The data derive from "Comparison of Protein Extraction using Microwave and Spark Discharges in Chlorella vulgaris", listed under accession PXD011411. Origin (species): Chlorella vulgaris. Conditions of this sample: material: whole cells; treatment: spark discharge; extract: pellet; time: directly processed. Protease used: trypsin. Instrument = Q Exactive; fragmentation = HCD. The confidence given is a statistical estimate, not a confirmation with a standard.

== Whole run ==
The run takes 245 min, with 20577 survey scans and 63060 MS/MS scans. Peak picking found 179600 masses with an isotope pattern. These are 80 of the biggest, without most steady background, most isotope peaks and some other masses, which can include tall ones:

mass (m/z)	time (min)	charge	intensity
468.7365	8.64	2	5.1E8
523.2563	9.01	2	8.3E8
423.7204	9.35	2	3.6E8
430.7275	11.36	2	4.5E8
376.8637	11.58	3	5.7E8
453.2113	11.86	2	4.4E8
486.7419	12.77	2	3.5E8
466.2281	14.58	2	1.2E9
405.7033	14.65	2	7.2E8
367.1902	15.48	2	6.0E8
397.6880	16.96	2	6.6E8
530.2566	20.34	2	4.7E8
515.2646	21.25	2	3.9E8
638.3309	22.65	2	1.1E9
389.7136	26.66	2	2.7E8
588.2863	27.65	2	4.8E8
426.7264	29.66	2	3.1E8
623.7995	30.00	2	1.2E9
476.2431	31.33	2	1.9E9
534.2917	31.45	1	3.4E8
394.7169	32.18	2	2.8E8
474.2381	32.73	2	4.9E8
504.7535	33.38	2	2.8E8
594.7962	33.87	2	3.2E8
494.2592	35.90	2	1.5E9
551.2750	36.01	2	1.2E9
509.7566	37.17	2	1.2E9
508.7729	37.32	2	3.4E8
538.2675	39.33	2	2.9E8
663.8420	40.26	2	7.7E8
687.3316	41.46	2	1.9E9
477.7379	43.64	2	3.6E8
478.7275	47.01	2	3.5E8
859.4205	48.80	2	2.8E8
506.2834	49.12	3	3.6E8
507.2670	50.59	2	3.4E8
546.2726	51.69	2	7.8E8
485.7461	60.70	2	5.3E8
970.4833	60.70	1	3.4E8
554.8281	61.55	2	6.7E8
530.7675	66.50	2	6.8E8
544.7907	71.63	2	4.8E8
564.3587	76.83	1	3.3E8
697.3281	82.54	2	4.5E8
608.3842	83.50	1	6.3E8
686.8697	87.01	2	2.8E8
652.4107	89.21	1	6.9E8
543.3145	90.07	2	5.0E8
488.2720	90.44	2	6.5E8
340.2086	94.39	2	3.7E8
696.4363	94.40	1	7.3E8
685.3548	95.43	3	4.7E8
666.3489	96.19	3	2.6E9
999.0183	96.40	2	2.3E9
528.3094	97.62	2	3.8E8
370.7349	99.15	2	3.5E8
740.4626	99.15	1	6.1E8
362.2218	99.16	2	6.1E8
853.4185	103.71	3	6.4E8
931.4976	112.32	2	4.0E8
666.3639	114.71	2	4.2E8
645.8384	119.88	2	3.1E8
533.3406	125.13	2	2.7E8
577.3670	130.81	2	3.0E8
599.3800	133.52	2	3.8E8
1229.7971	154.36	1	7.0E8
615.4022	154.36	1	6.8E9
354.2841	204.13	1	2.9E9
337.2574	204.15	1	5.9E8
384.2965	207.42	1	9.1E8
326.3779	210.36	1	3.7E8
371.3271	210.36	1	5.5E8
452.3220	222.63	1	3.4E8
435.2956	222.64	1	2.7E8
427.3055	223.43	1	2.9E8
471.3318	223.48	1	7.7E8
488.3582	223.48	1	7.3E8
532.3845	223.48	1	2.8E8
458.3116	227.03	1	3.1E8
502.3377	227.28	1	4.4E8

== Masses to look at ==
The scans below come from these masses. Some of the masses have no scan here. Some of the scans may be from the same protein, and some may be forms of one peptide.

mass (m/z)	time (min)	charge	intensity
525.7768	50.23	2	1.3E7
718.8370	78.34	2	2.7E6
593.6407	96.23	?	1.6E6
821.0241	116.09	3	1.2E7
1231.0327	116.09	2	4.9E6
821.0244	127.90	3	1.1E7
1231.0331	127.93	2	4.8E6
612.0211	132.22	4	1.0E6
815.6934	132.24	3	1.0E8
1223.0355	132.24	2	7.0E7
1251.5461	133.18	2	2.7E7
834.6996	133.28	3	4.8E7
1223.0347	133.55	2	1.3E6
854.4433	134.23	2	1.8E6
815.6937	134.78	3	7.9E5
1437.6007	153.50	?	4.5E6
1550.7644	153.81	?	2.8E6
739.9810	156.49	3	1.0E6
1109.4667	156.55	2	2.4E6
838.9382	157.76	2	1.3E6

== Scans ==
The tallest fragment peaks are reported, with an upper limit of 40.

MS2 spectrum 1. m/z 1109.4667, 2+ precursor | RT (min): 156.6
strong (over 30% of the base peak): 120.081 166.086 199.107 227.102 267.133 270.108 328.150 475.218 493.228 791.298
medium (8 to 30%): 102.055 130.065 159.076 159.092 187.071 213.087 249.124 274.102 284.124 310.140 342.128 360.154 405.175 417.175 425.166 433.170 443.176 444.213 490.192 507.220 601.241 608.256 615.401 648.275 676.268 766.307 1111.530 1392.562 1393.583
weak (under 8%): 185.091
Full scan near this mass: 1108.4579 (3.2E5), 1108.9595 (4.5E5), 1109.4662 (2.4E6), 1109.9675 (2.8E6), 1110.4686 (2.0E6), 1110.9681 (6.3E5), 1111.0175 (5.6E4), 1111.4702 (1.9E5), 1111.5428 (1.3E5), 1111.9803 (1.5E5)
First choice: GEFPGDYGWDSAGLSADPETF [fairly confident]
Source protein: Chlorophyll a-b binding protein, chloroplastic (D9Q98_002614, A0A9D4YZI8)
Peak assignments: 102.06: imm E; 120.08: imm F; 159.08: a2; 159.09: imm W; 166.09: y1; 187.07: b2; 249.12: y2-H2O; 267.13: y2; 270.11: int PGD; 274.10: int DSA; 284.12: int ADP; 310.14: int PET-H2O; 328.15: int PET; 342.13: int DPE; 417.18: int FPGD; 433.17: int PGDY; 443.18: int DPET; 475.22: y4-H2O; 490.19: int PGDYG; 493.23: y4; 608.26: y5; 676.27: int PGDYGW; 766.31: b7

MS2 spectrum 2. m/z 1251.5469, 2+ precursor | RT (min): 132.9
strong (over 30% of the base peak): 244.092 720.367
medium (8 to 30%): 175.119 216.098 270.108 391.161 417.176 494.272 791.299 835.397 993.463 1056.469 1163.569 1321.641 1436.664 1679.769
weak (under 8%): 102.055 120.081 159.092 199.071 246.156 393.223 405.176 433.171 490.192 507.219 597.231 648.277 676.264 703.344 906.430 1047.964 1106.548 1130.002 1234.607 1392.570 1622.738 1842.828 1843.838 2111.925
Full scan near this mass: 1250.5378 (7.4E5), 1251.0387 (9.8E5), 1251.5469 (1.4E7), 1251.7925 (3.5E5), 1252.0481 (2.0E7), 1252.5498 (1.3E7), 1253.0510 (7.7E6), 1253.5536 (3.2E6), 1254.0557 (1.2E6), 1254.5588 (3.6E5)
First choice: [+57.0215]-GEFPGDYGWDSAGLSADPETFAR [leaning]; alternatively GE[+57.0215]FPGDYGWDSAGLSADPETFAR [doubtful]
Source protein: Chlorophyll a-b binding protein, chloroplastic (D9Q98_002614, A0A9D4YZI8), if the peptide is right
Peak assignments (best match): 102.06: imm E; 120.08: imm F; 159.09: imm W; 175.12: y1; 216.10: a2; 244.09: b2; 246.16: y2; 270.11: int PGD; 391.16: b3; 393.22: y3; 417.18: int FPGD; 433.17: int PGDY; 490.19: int PGDYG; 494.27: y4; 703.34: y6-NH3; 720.37: y6; 835.40: y7; 906.43: y8; 993.46: y9; 1047.96: y20-NH3 2+; 1056.47: y20 2+; 1106.55: y10; 1130.00: y21 2+; 1163.57: y11; 1234.61: y12; 1321.64: y13; 1436.66: y14; 1622.74: y15; 1679.77: y16; 1842.83: y17; 1843.84: y17 13C; 2111.93: y20

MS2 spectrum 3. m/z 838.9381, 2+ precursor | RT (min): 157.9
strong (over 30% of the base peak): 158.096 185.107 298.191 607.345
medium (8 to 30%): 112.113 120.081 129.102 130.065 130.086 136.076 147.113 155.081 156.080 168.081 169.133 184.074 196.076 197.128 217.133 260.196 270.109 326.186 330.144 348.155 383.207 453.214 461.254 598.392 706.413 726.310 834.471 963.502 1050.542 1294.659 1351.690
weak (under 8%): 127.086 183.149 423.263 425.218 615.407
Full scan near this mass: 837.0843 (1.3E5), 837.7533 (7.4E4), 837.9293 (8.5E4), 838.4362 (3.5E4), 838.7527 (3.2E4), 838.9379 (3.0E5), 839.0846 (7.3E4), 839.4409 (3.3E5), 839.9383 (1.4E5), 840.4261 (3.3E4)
First choice: [+26.0157]-WLGPFSEGAVPSYLK [fairly confident]
Source protein: Chlorophyll a-b binding protein, chloroplastic (D9Q98_002614, A0A9D4YZI8)
Peak assignments: 120.08: imm F; 127.09: int GP-CO; 129.10: y1-H2O; 130.09: y1-NH3; 136.08: imm Y; 147.11: y1; 155.08: int GP; 169.13: int VP-CO; 185.11: a1; 197.13: int VP; 260.20: y2; 298.19: a2; 326.19: b2; 330.14: int PSY-H2O; 348.16: int PSY; 383.21: b3; 423.26: y3; 607.35: y5; 706.41: y6; 834.47: y8; 1050.54: y10; 1294.66: y12; 1351.69: y13

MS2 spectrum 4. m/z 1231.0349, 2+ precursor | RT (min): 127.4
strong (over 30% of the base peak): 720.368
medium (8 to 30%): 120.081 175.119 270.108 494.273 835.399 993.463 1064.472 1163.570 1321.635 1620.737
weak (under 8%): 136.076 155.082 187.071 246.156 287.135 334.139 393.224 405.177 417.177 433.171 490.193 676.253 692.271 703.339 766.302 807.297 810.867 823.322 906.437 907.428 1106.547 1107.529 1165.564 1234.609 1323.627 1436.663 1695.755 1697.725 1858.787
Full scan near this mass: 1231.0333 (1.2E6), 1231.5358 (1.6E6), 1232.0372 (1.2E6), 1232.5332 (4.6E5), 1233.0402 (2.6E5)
First choice: GEFPGDYGW[+15.9949]DSAGLSADPETFAR [fairly confident]
Source protein: Chlorophyll a-b binding protein, chloroplastic (D9Q98_002614, A0A9D4YZI8)
Peak assignments: 120.08: imm F; 136.08: imm Y; 155.08: int PG; 175.12: y1; 187.07: b2; 246.16: y2; 270.11: int PGD; 334.14: b3; 393.22: y3; 417.18: int FPGD; 433.17: int PGDY; 490.19: int PGDYG; 494.27: y4; 692.27: int PGDYGW[+15.9949]; 703.34: y6-NH3; 720.37: y6; 766.30: b7; 810.87: y15-H2O 2+; 823.32: b8; 835.40: y7; 906.44: y8; 993.46: y9; 1064.47: y20 2+; 1106.55: y10; 1163.57: y11; 1234.61: y12; 1321.64: y13; 1436.66: y14; 1620.74: y15-H2O; 1695.76: y16

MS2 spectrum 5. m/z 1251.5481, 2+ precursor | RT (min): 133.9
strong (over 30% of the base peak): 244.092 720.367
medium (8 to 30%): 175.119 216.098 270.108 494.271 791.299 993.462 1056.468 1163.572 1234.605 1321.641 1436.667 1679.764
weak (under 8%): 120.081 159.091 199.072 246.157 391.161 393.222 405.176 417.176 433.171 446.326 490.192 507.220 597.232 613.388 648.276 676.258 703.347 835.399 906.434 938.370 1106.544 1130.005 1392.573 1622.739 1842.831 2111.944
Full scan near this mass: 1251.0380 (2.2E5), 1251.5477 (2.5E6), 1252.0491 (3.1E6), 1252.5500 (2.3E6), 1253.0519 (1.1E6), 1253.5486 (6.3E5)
Against scan 4, the neutral mass is about 41.03 Da heavier. Recurring here: that scan's y7, y8, y9, y10, y11, y12, y13 and y14.
First choice: [+57.0215]-GEFPGDYGWDSAGLSADPETFAR [tentative]; alternatively GE[+57.0215]FPGDYGWDSAGLSADPETFAR [doubtful]
Source protein: Chlorophyll a-b binding protein, chloroplastic (D9Q98_002614, A0A9D4YZI8), if the peptide is right
Peak assignments (best match): 120.08: imm F; 159.09: imm W; 175.12: y1; 216.10: a2; 244.09: b2; 246.16: y2; 270.11: int PGD; 391.16: b3; 393.22: y3; 417.18: int FPGD; 433.17: int PGDY; 490.19: int PGDYG; 494.27: y4; 703.35: y6-NH3; 720.37: y6; 835.40: y7; 906.43: y8; 993.46: y9; 1056.47: y20 2+; 1106.54: y10; 1130.01: y21 2+; 1163.57: y11; 1234.61: y12; 1321.64: y13; 1436.67: y14; 1622.74: y15; 1679.76: y16; 1842.83: y17; 2111.94: y20

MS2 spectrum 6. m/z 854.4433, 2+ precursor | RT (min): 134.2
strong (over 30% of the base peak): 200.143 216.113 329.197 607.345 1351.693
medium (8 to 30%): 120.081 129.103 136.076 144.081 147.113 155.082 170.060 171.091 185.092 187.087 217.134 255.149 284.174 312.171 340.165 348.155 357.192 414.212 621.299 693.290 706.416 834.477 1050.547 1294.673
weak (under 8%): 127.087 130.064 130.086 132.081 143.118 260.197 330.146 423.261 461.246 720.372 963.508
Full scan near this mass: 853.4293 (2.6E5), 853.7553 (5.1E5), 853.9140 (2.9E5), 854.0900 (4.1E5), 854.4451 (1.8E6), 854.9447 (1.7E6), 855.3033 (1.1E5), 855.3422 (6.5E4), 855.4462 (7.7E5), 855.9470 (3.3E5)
First choice: none found

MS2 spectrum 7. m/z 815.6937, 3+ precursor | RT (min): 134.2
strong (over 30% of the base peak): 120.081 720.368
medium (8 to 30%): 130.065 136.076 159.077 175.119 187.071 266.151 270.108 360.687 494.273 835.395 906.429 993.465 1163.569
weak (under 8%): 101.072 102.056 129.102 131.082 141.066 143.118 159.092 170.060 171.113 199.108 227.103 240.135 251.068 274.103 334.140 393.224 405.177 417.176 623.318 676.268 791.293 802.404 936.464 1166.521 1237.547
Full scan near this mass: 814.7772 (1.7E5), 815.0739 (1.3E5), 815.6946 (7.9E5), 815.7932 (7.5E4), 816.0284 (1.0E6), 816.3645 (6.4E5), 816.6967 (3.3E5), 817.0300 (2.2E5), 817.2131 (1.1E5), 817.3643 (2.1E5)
Compared with scan 4, the neutral mass is about 16.00 Da lighter. The peaks in common include that scan's y1, y3, y4, y6, y7, y8, y9 and y11.
First choice: GEFPGDYGWDSAGLSADPETFAR [confident]
Source protein: Chlorophyll a-b binding protein, chloroplastic (D9Q98_002614, A0A9D4YZI8)
Peak assignments: 102.06: imm E; 120.08: imm F; 136.08: imm Y; 143.12: int GL-CO; 159.08: a2; 159.09: imm W; 171.11: int GL; 175.12: y1; 187.07: b2; 199.11: int PE-CO; 227.10: int PE; 270.11: int PGD; 274.10: int DSA; 334.14: b3; 360.69: y6 2+; 393.22: y3; 417.18: int FPGD; 494.27: y4; 623.32: y5; 676.27: int PGDYGW; 720.37: y6; 835.40: y7; 906.43: y8; 993.47: y9; 1163.57: y11

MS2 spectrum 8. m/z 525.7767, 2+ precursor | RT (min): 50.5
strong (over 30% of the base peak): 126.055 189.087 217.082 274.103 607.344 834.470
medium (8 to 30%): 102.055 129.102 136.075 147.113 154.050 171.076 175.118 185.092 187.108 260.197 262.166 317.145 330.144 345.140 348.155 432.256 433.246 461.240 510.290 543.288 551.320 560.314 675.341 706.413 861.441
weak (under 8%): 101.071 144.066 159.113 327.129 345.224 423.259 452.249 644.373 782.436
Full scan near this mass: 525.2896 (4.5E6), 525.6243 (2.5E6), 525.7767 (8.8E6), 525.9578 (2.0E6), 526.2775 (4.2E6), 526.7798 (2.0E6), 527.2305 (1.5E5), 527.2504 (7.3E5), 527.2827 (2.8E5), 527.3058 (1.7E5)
Relative to scan 3, this peptide measures about 626.32 Da lighter. Shared peaks include scan 3's y1, y2, y3, y5, y6 and y8.
First choice: SEGAVPSYLK [confident]
Source protein: Chlorophyll a-b binding protein, chloroplastic (D9Q98_002614, A0A9D4YZI8)
Peak assignments: 102.06: imm E; 129.10: y1-H2O; 136.08: imm Y; 147.11: y1; 185.09: int PS; 189.09: a2; 217.08: b2; 260.20: y2; 274.10: b3; 317.15: a4; 327.13: b4-H2O; 330.14: int PSY-H2O; 345.14: b4; 348.16: int PSY; 423.26: y3; 461.24: int PSYL; 510.29: y4; 607.34: y5; 706.41: y6; 834.47: y8

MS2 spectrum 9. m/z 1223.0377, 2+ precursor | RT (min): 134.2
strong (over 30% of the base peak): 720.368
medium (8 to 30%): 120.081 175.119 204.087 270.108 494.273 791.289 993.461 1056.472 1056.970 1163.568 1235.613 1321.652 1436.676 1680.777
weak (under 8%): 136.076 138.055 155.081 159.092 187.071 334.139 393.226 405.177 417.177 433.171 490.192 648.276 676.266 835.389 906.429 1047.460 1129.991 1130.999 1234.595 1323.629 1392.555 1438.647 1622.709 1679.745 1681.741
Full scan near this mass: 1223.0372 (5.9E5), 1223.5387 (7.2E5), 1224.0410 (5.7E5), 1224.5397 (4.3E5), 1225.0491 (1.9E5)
Same neutral mass as scan 7, at another charge and at about the same time. Shared peaks include that scan's y1, y3, y4, y6, y7, y8, y9 and y11.
First choice: GEFPGDYGWDSAGLSADPETFAR [confident]
Source protein: Chlorophyll a-b binding protein, chloroplastic (D9Q98_002614, A0A9D4YZI8)
Peak assignments: 120.08: imm F; 136.08: imm Y; 155.08: int PG; 159.09: imm W; 175.12: y1; 187.07: b2; 270.11: int PGD; 334.14: b3; 393.23: y3; 417.18: int FPGD; 433.17: int PGDY; 490.19: int PGDYG; 494.27: y4; 720.37: y6; 835.39: y7; 906.43: y8; 993.46: y9; 1047.46: y20-H2O 2+; 1056.47: y20 2+; 1056.97: y20 2+ 13C; 1129.99: y21 2+; 1163.57: y11; 1234.60: y12; 1321.65: y13; 1436.68: y14; 1679.75: y16

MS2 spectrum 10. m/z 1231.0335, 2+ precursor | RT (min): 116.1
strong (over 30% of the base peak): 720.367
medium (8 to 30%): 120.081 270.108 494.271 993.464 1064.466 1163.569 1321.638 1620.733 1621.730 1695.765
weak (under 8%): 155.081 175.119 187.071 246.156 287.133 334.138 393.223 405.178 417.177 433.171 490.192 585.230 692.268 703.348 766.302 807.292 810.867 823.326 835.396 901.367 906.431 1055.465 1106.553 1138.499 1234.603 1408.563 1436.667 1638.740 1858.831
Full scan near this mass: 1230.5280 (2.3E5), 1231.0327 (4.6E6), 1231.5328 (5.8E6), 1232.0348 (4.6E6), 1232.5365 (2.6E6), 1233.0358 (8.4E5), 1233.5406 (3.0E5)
The same precursor as scan 4, but 11 min earlier. Recurring here: scan 4's y9, y10, y11, y12, y13, y14, y16 and y20 2+.
First choice: GEFPGDYGW[+15.9949]DSAGLSADPETFAR [fairly confident]
Source protein: Chlorophyll a-b binding protein, chloroplastic (D9Q98_002614, A0A9D4YZI8)
Peak assignments: 120.08: imm F; 155.08: int PG; 175.12: y1; 187.07: b2; 246.16: y2; 270.11: int PGD; 334.14: b3; 393.22: y3; 417.18: int FPGD; 433.17: int PGDY; 490.19: int PGDYG; 494.27: y4; 585.23: b6-H2O; 692.27: int PGDYGW[+15.9949]; 720.37: y6; 766.30: b7; 810.87: y15-H2O 2+; 823.33: b8; 835.40: y7; 906.43: y8; 993.46: y9; 1055.47: y20-H2O 2+; 1064.47: y20 2+; 1106.55: y10; 1163.57: y11; 1234.60: y12; 1321.64: y13; 1436.67: y14; 1620.73: y15-H2O; 1621.73: y15-H2O 13C; 1638.74: y15; 1695.77: y16; 1858.83: y17

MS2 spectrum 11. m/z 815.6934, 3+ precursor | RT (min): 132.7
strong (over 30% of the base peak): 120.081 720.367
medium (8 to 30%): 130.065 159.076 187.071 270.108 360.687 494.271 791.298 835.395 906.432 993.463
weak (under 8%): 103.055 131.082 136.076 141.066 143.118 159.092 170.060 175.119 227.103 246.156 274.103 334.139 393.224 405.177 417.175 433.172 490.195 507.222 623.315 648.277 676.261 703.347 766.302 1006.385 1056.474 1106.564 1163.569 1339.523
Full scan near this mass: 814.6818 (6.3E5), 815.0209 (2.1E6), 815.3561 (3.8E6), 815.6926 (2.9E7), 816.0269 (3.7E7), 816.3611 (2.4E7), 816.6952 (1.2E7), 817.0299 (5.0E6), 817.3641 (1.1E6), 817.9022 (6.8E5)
The same precursor as scan 7, but 2 min earlier. The peaks in common include that scan's y4, y5, y6, y6 2+, y7, y8, y9 and y11.
First choice: GEFPGDYGWDSAGLSADPETFAR [confident]
Source protein: Chlorophyll a-b binding protein, chloroplastic (D9Q98_002614, A0A9D4YZI8)
Peak assignments: 120.08: imm F; 136.08: imm Y; 159.08: a2; 159.09: imm W; 175.12: y1; 187.07: b2; 227.10: int PE; 246.16: y2; 270.11: int PGD; 274.10: int DSA; 334.14: b3; 360.69: y6 2+; 393.22: y3; 417.18: int FPGD; 433.17: int PGDY; 490.20: int PGDYG; 494.27: y4; 623.32: y5; 703.35: y6-NH3; 720.37: y6; 766.30: b7; 835.40: y7; 906.43: y8; 993.46: y9; 1056.47: y20 2+; 1163.57: y11; 1339.52: b13

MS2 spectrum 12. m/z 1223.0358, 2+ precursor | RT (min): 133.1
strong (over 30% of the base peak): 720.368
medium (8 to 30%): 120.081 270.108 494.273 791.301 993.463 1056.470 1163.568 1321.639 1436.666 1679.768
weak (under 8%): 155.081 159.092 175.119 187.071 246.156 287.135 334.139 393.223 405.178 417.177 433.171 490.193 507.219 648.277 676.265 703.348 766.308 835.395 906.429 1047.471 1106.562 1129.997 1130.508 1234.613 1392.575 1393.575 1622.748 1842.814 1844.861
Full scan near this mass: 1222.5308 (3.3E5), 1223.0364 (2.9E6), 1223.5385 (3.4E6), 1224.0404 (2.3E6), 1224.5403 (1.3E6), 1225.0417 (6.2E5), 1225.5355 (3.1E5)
Same neutral mass as scan 11, at another charge and at about the same time. The peaks in common include that scan's y3, y4, y6, y7, y8, y9, y11 and y20 2+.
First choice: GEFPGDYGWDSAGLSADPETFAR [confident]
Source protein: Chlorophyll a-b binding protein, chloroplastic (D9Q98_002614, A0A9D4YZI8)
Peak assignments: 120.08: imm F; 155.08: int PG; 159.09: imm W; 175.12: y1; 187.07: b2; 246.16: y2; 270.11: int PGD; 334.14: b3; 393.22: y3; 417.18: int FPGD; 433.17: int PGDY; 490.19: int PGDYG; 494.27: y4; 703.35: y6-NH3; 720.37: y6; 766.31: b7; 835.40: y7; 906.43: y8; 993.46: y9; 1047.47: y20-H2O 2+; 1056.47: y20 2+; 1130.00: y21 2+; 1130.51: y21 2+ 13C; 1163.57: y11; 1234.61: y12; 1321.64: y13; 1436.67: y14; 1622.75: y15; 1679.77: y16; 1842.81: y17

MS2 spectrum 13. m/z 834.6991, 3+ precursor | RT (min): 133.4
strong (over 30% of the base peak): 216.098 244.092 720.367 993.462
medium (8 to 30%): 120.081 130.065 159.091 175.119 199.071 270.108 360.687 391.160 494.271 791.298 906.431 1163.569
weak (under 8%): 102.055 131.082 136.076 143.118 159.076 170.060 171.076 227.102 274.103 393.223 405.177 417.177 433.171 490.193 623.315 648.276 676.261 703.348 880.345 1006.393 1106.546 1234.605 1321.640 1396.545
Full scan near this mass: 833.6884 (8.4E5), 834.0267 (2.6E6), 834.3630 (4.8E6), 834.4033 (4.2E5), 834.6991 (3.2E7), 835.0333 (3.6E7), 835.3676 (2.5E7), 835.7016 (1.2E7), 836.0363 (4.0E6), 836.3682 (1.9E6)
Compared with scan 9, this peptide measures about 57.01 Da heavier. The peaks in common include that scan's y3, y4, y6, y8, y9, y11, y12 and y13. Shifted by that mass: that scan's b2 to 244.09, b3 to 391.16.
First choice: [+57.0215]-GEFPGDYGWDSAGLSADPETFAR [leaning]
Source protein: Chlorophyll a-b binding protein, chloroplastic (D9Q98_002614, A0A9D4YZI8), if the peptide is right
Peak assignments: 102.06: imm E; 120.08: imm F; 131.08: int SA-CO; 136.08: imm Y; 159.08: int SA; 159.09: imm W; 175.12: y1; 216.10: a2; 227.10: int PE; 244.09: b2; 270.11: int PGD; 274.10: int DSA; 360.69: y6 2+; 391.16: b3; 393.22: y3; 417.18: int FPGD; 433.17: int PGDY; 490.19: int PGDYG; 494.27: y4; 623.32: y5; 720.37: y6; 880.35: b8; 906.43: y8; 993.46: y9; 1106.55: y10; 1163.57: y11; 1234.61: y12; 1321.64: y13; 1396.55: b13

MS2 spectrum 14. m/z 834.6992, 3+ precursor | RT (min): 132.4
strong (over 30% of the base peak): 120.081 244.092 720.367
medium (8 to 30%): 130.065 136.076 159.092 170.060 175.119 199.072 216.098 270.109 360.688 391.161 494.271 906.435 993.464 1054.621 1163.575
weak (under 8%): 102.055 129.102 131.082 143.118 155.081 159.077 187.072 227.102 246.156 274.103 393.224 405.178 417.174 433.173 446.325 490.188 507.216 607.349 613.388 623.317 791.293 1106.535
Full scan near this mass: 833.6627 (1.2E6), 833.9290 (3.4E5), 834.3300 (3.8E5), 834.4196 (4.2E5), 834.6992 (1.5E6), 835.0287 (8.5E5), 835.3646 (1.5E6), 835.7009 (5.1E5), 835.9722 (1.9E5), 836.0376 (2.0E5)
Relative to scan 9, the neutral mass is about 57.01 Da heavier. The peaks in common include scan 9's y1, y3, y4, y6, y8, y9 and y11. Shifted by that mass: that scan's b2 to 244.09, b3 to 391.16.
First choice: [+57.0215]-GEFPGDYGWDSAGLSADPETFAR [leaning]
Source protein: Chlorophyll a-b binding protein, chloroplastic (D9Q98_002614, A0A9D4YZI8), if the peptide is right
Peak assignments: 102.06: imm E; 120.08: imm F; 131.08: int SA-CO; 136.08: imm Y; 155.08: int PG; 159.08: int SA; 159.09: imm W; 175.12: y1; 187.07: int AD; 216.10: a2; 227.10: int PE; 244.09: b2; 246.16: y2; 270.11: int PGD; 274.10: int DSA; 360.69: y6 2+; 391.16: b3; 393.22: y3; 417.17: int FPGD; 433.17: int PGDY; 494.27: y4; 623.32: y5; 720.37: y6; 906.44: y8; 993.46: y9; 1106.54: y10; 1163.58: y11

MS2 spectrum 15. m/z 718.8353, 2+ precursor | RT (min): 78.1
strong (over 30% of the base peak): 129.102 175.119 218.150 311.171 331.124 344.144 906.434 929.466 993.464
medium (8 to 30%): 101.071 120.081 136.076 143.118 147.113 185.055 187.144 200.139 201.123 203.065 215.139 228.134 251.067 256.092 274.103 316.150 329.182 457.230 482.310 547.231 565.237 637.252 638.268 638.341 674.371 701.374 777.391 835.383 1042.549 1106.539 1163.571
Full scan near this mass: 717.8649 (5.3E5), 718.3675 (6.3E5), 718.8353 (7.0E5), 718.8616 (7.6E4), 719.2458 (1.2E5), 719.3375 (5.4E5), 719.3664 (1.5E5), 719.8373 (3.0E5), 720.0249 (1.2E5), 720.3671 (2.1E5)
Relative to scan 12, the neutral mass is about 1008.40 Da lighter. Recurring here: that scan's y1, y7, y8, y9 and y11.
First choice: DSAGLSADPETFAR [confident]
Source protein: Chlorophyll a-b binding protein, chloroplastic (D9Q98_002614, A0A9D4YZI8)
Peak assignments: 120.08: imm F; 175.12: y1; 185.06: b2-H2O; 203.07: b2; 256.09: b3-H2O; 274.10: b3; 329.18: int SAGL; 331.12: b4; 835.38: y7; 906.43: y8; 993.46: y9; 1106.54: y10; 1163.57: y11

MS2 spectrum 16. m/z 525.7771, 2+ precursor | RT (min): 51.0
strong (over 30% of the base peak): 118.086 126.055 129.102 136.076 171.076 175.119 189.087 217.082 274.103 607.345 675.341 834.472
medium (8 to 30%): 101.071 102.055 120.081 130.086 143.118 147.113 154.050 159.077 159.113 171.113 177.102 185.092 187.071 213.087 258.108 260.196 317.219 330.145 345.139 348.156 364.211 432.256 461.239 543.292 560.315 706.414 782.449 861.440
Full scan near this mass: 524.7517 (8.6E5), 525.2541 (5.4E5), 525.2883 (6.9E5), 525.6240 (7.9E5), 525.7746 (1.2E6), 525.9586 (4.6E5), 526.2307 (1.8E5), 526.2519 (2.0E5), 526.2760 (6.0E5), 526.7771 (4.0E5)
The same precursor as scan 8. The peaks in common include that scan's b2, b3, b4, y1, y2, y5, y6 and y8.
First choice: SEGAVPSYLK [confident]
Source protein: Chlorophyll a-b binding protein, chloroplastic (D9Q98_002614, A0A9D4YZI8)
Peak assignments: 102.06: imm E; 129.10: y1-H2O; 130.09: y1-NH3; 136.08: imm Y; 147.11: y1; 189.09: a2; 217.08: b2; 258.11: int EGA; 260.20: y2; 274.10: b3; 330.15: int PSY-H2O; 345.14: b4; 348.16: int PSY; 461.24: int PSYL; 607.35: y5; 706.41: y6; 834.47: y8

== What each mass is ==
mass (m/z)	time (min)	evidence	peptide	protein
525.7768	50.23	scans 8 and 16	SEGAVPSYLK	Chlorophyll a-b binding protein, chloroplastic (A0A9D4YZI8)
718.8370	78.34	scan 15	DSAGLSADPETFAR	Chlorophyll a-b binding protein, chloroplastic (A0A9D4YZI8)
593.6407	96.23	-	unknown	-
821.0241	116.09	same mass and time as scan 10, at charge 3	GEFPGDYGW[+15.9949]DSAGLSADPETFAR	Chlorophyll a-b binding protein, chloroplastic (A0A9D4YZI8)
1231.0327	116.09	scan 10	GEFPGDYGW[+15.9949]DSAGLSADPETFAR	Chlorophyll a-b binding protein, chloroplastic (A0A9D4YZI8)
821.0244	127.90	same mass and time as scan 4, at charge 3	GEFPGDYGW[+15.9949]DSAGLSADPETFAR	Chlorophyll a-b binding protein, chloroplastic (A0A9D4YZI8)
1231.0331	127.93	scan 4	GEFPGDYGW[+15.9949]DSAGLSADPETFAR	Chlorophyll a-b binding protein, chloroplastic (A0A9D4YZI8)
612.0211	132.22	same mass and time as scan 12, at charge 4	GEFPGDYGWDSAGLSADPETFAR	Chlorophyll a-b binding protein, chloroplastic (A0A9D4YZI8)
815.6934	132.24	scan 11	GEFPGDYGWDSAGLSADPETFAR	Chlorophyll a-b binding protein, chloroplastic (A0A9D4YZI8)
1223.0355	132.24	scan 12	GEFPGDYGWDSAGLSADPETFAR	Chlorophyll a-b binding protein, chloroplastic (A0A9D4YZI8)
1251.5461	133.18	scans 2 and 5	[+57.0215]-GEFPGDYGWDSAGLSADPETFAR (uncertain)	Chlorophyll a-b binding protein, chloroplastic (A0A9D4YZI8), if the peptide is right
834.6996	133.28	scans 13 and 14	[+57.0215]-GEFPGDYGWDSAGLSADPETFAR (uncertain)	Chlorophyll a-b binding protein, chloroplastic (A0A9D4YZI8), if the peptide is right
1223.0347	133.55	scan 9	GEFPGDYGWDSAGLSADPETFAR	Chlorophyll a-b binding protein, chloroplastic (A0A9D4YZI8)
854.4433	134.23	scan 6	unknown	-
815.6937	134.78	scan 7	GEFPGDYGWDSAGLSADPETFAR	Chlorophyll a-b binding protein, chloroplastic (A0A9D4YZI8)
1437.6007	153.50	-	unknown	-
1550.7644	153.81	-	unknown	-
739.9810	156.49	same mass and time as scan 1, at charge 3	GEFPGDYGWDSAGLSADPETF	Chlorophyll a-b binding protein, chloroplastic (A0A9D4YZI8)
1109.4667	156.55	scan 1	GEFPGDYGWDSAGLSADPETF	Chlorophyll a-b binding protein, chloroplastic (A0A9D4YZI8)
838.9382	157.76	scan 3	[+26.0157]-WLGPFSEGAVPSYLK	Chlorophyll a-b binding protein, chloroplastic (A0A9D4YZI8)

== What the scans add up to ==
- Scans 1, 3, 4, 7, 8, 9, 10, 11, 12, 15 and 16: 5 peptides of Chlorophyll a-b binding protein, chloroplastic (D9Q98_002614, A0A9D4YZI8). These scans cover residues 40-77 of its 252 residues. Scans 2, 5, 13 and 14 may belong here too.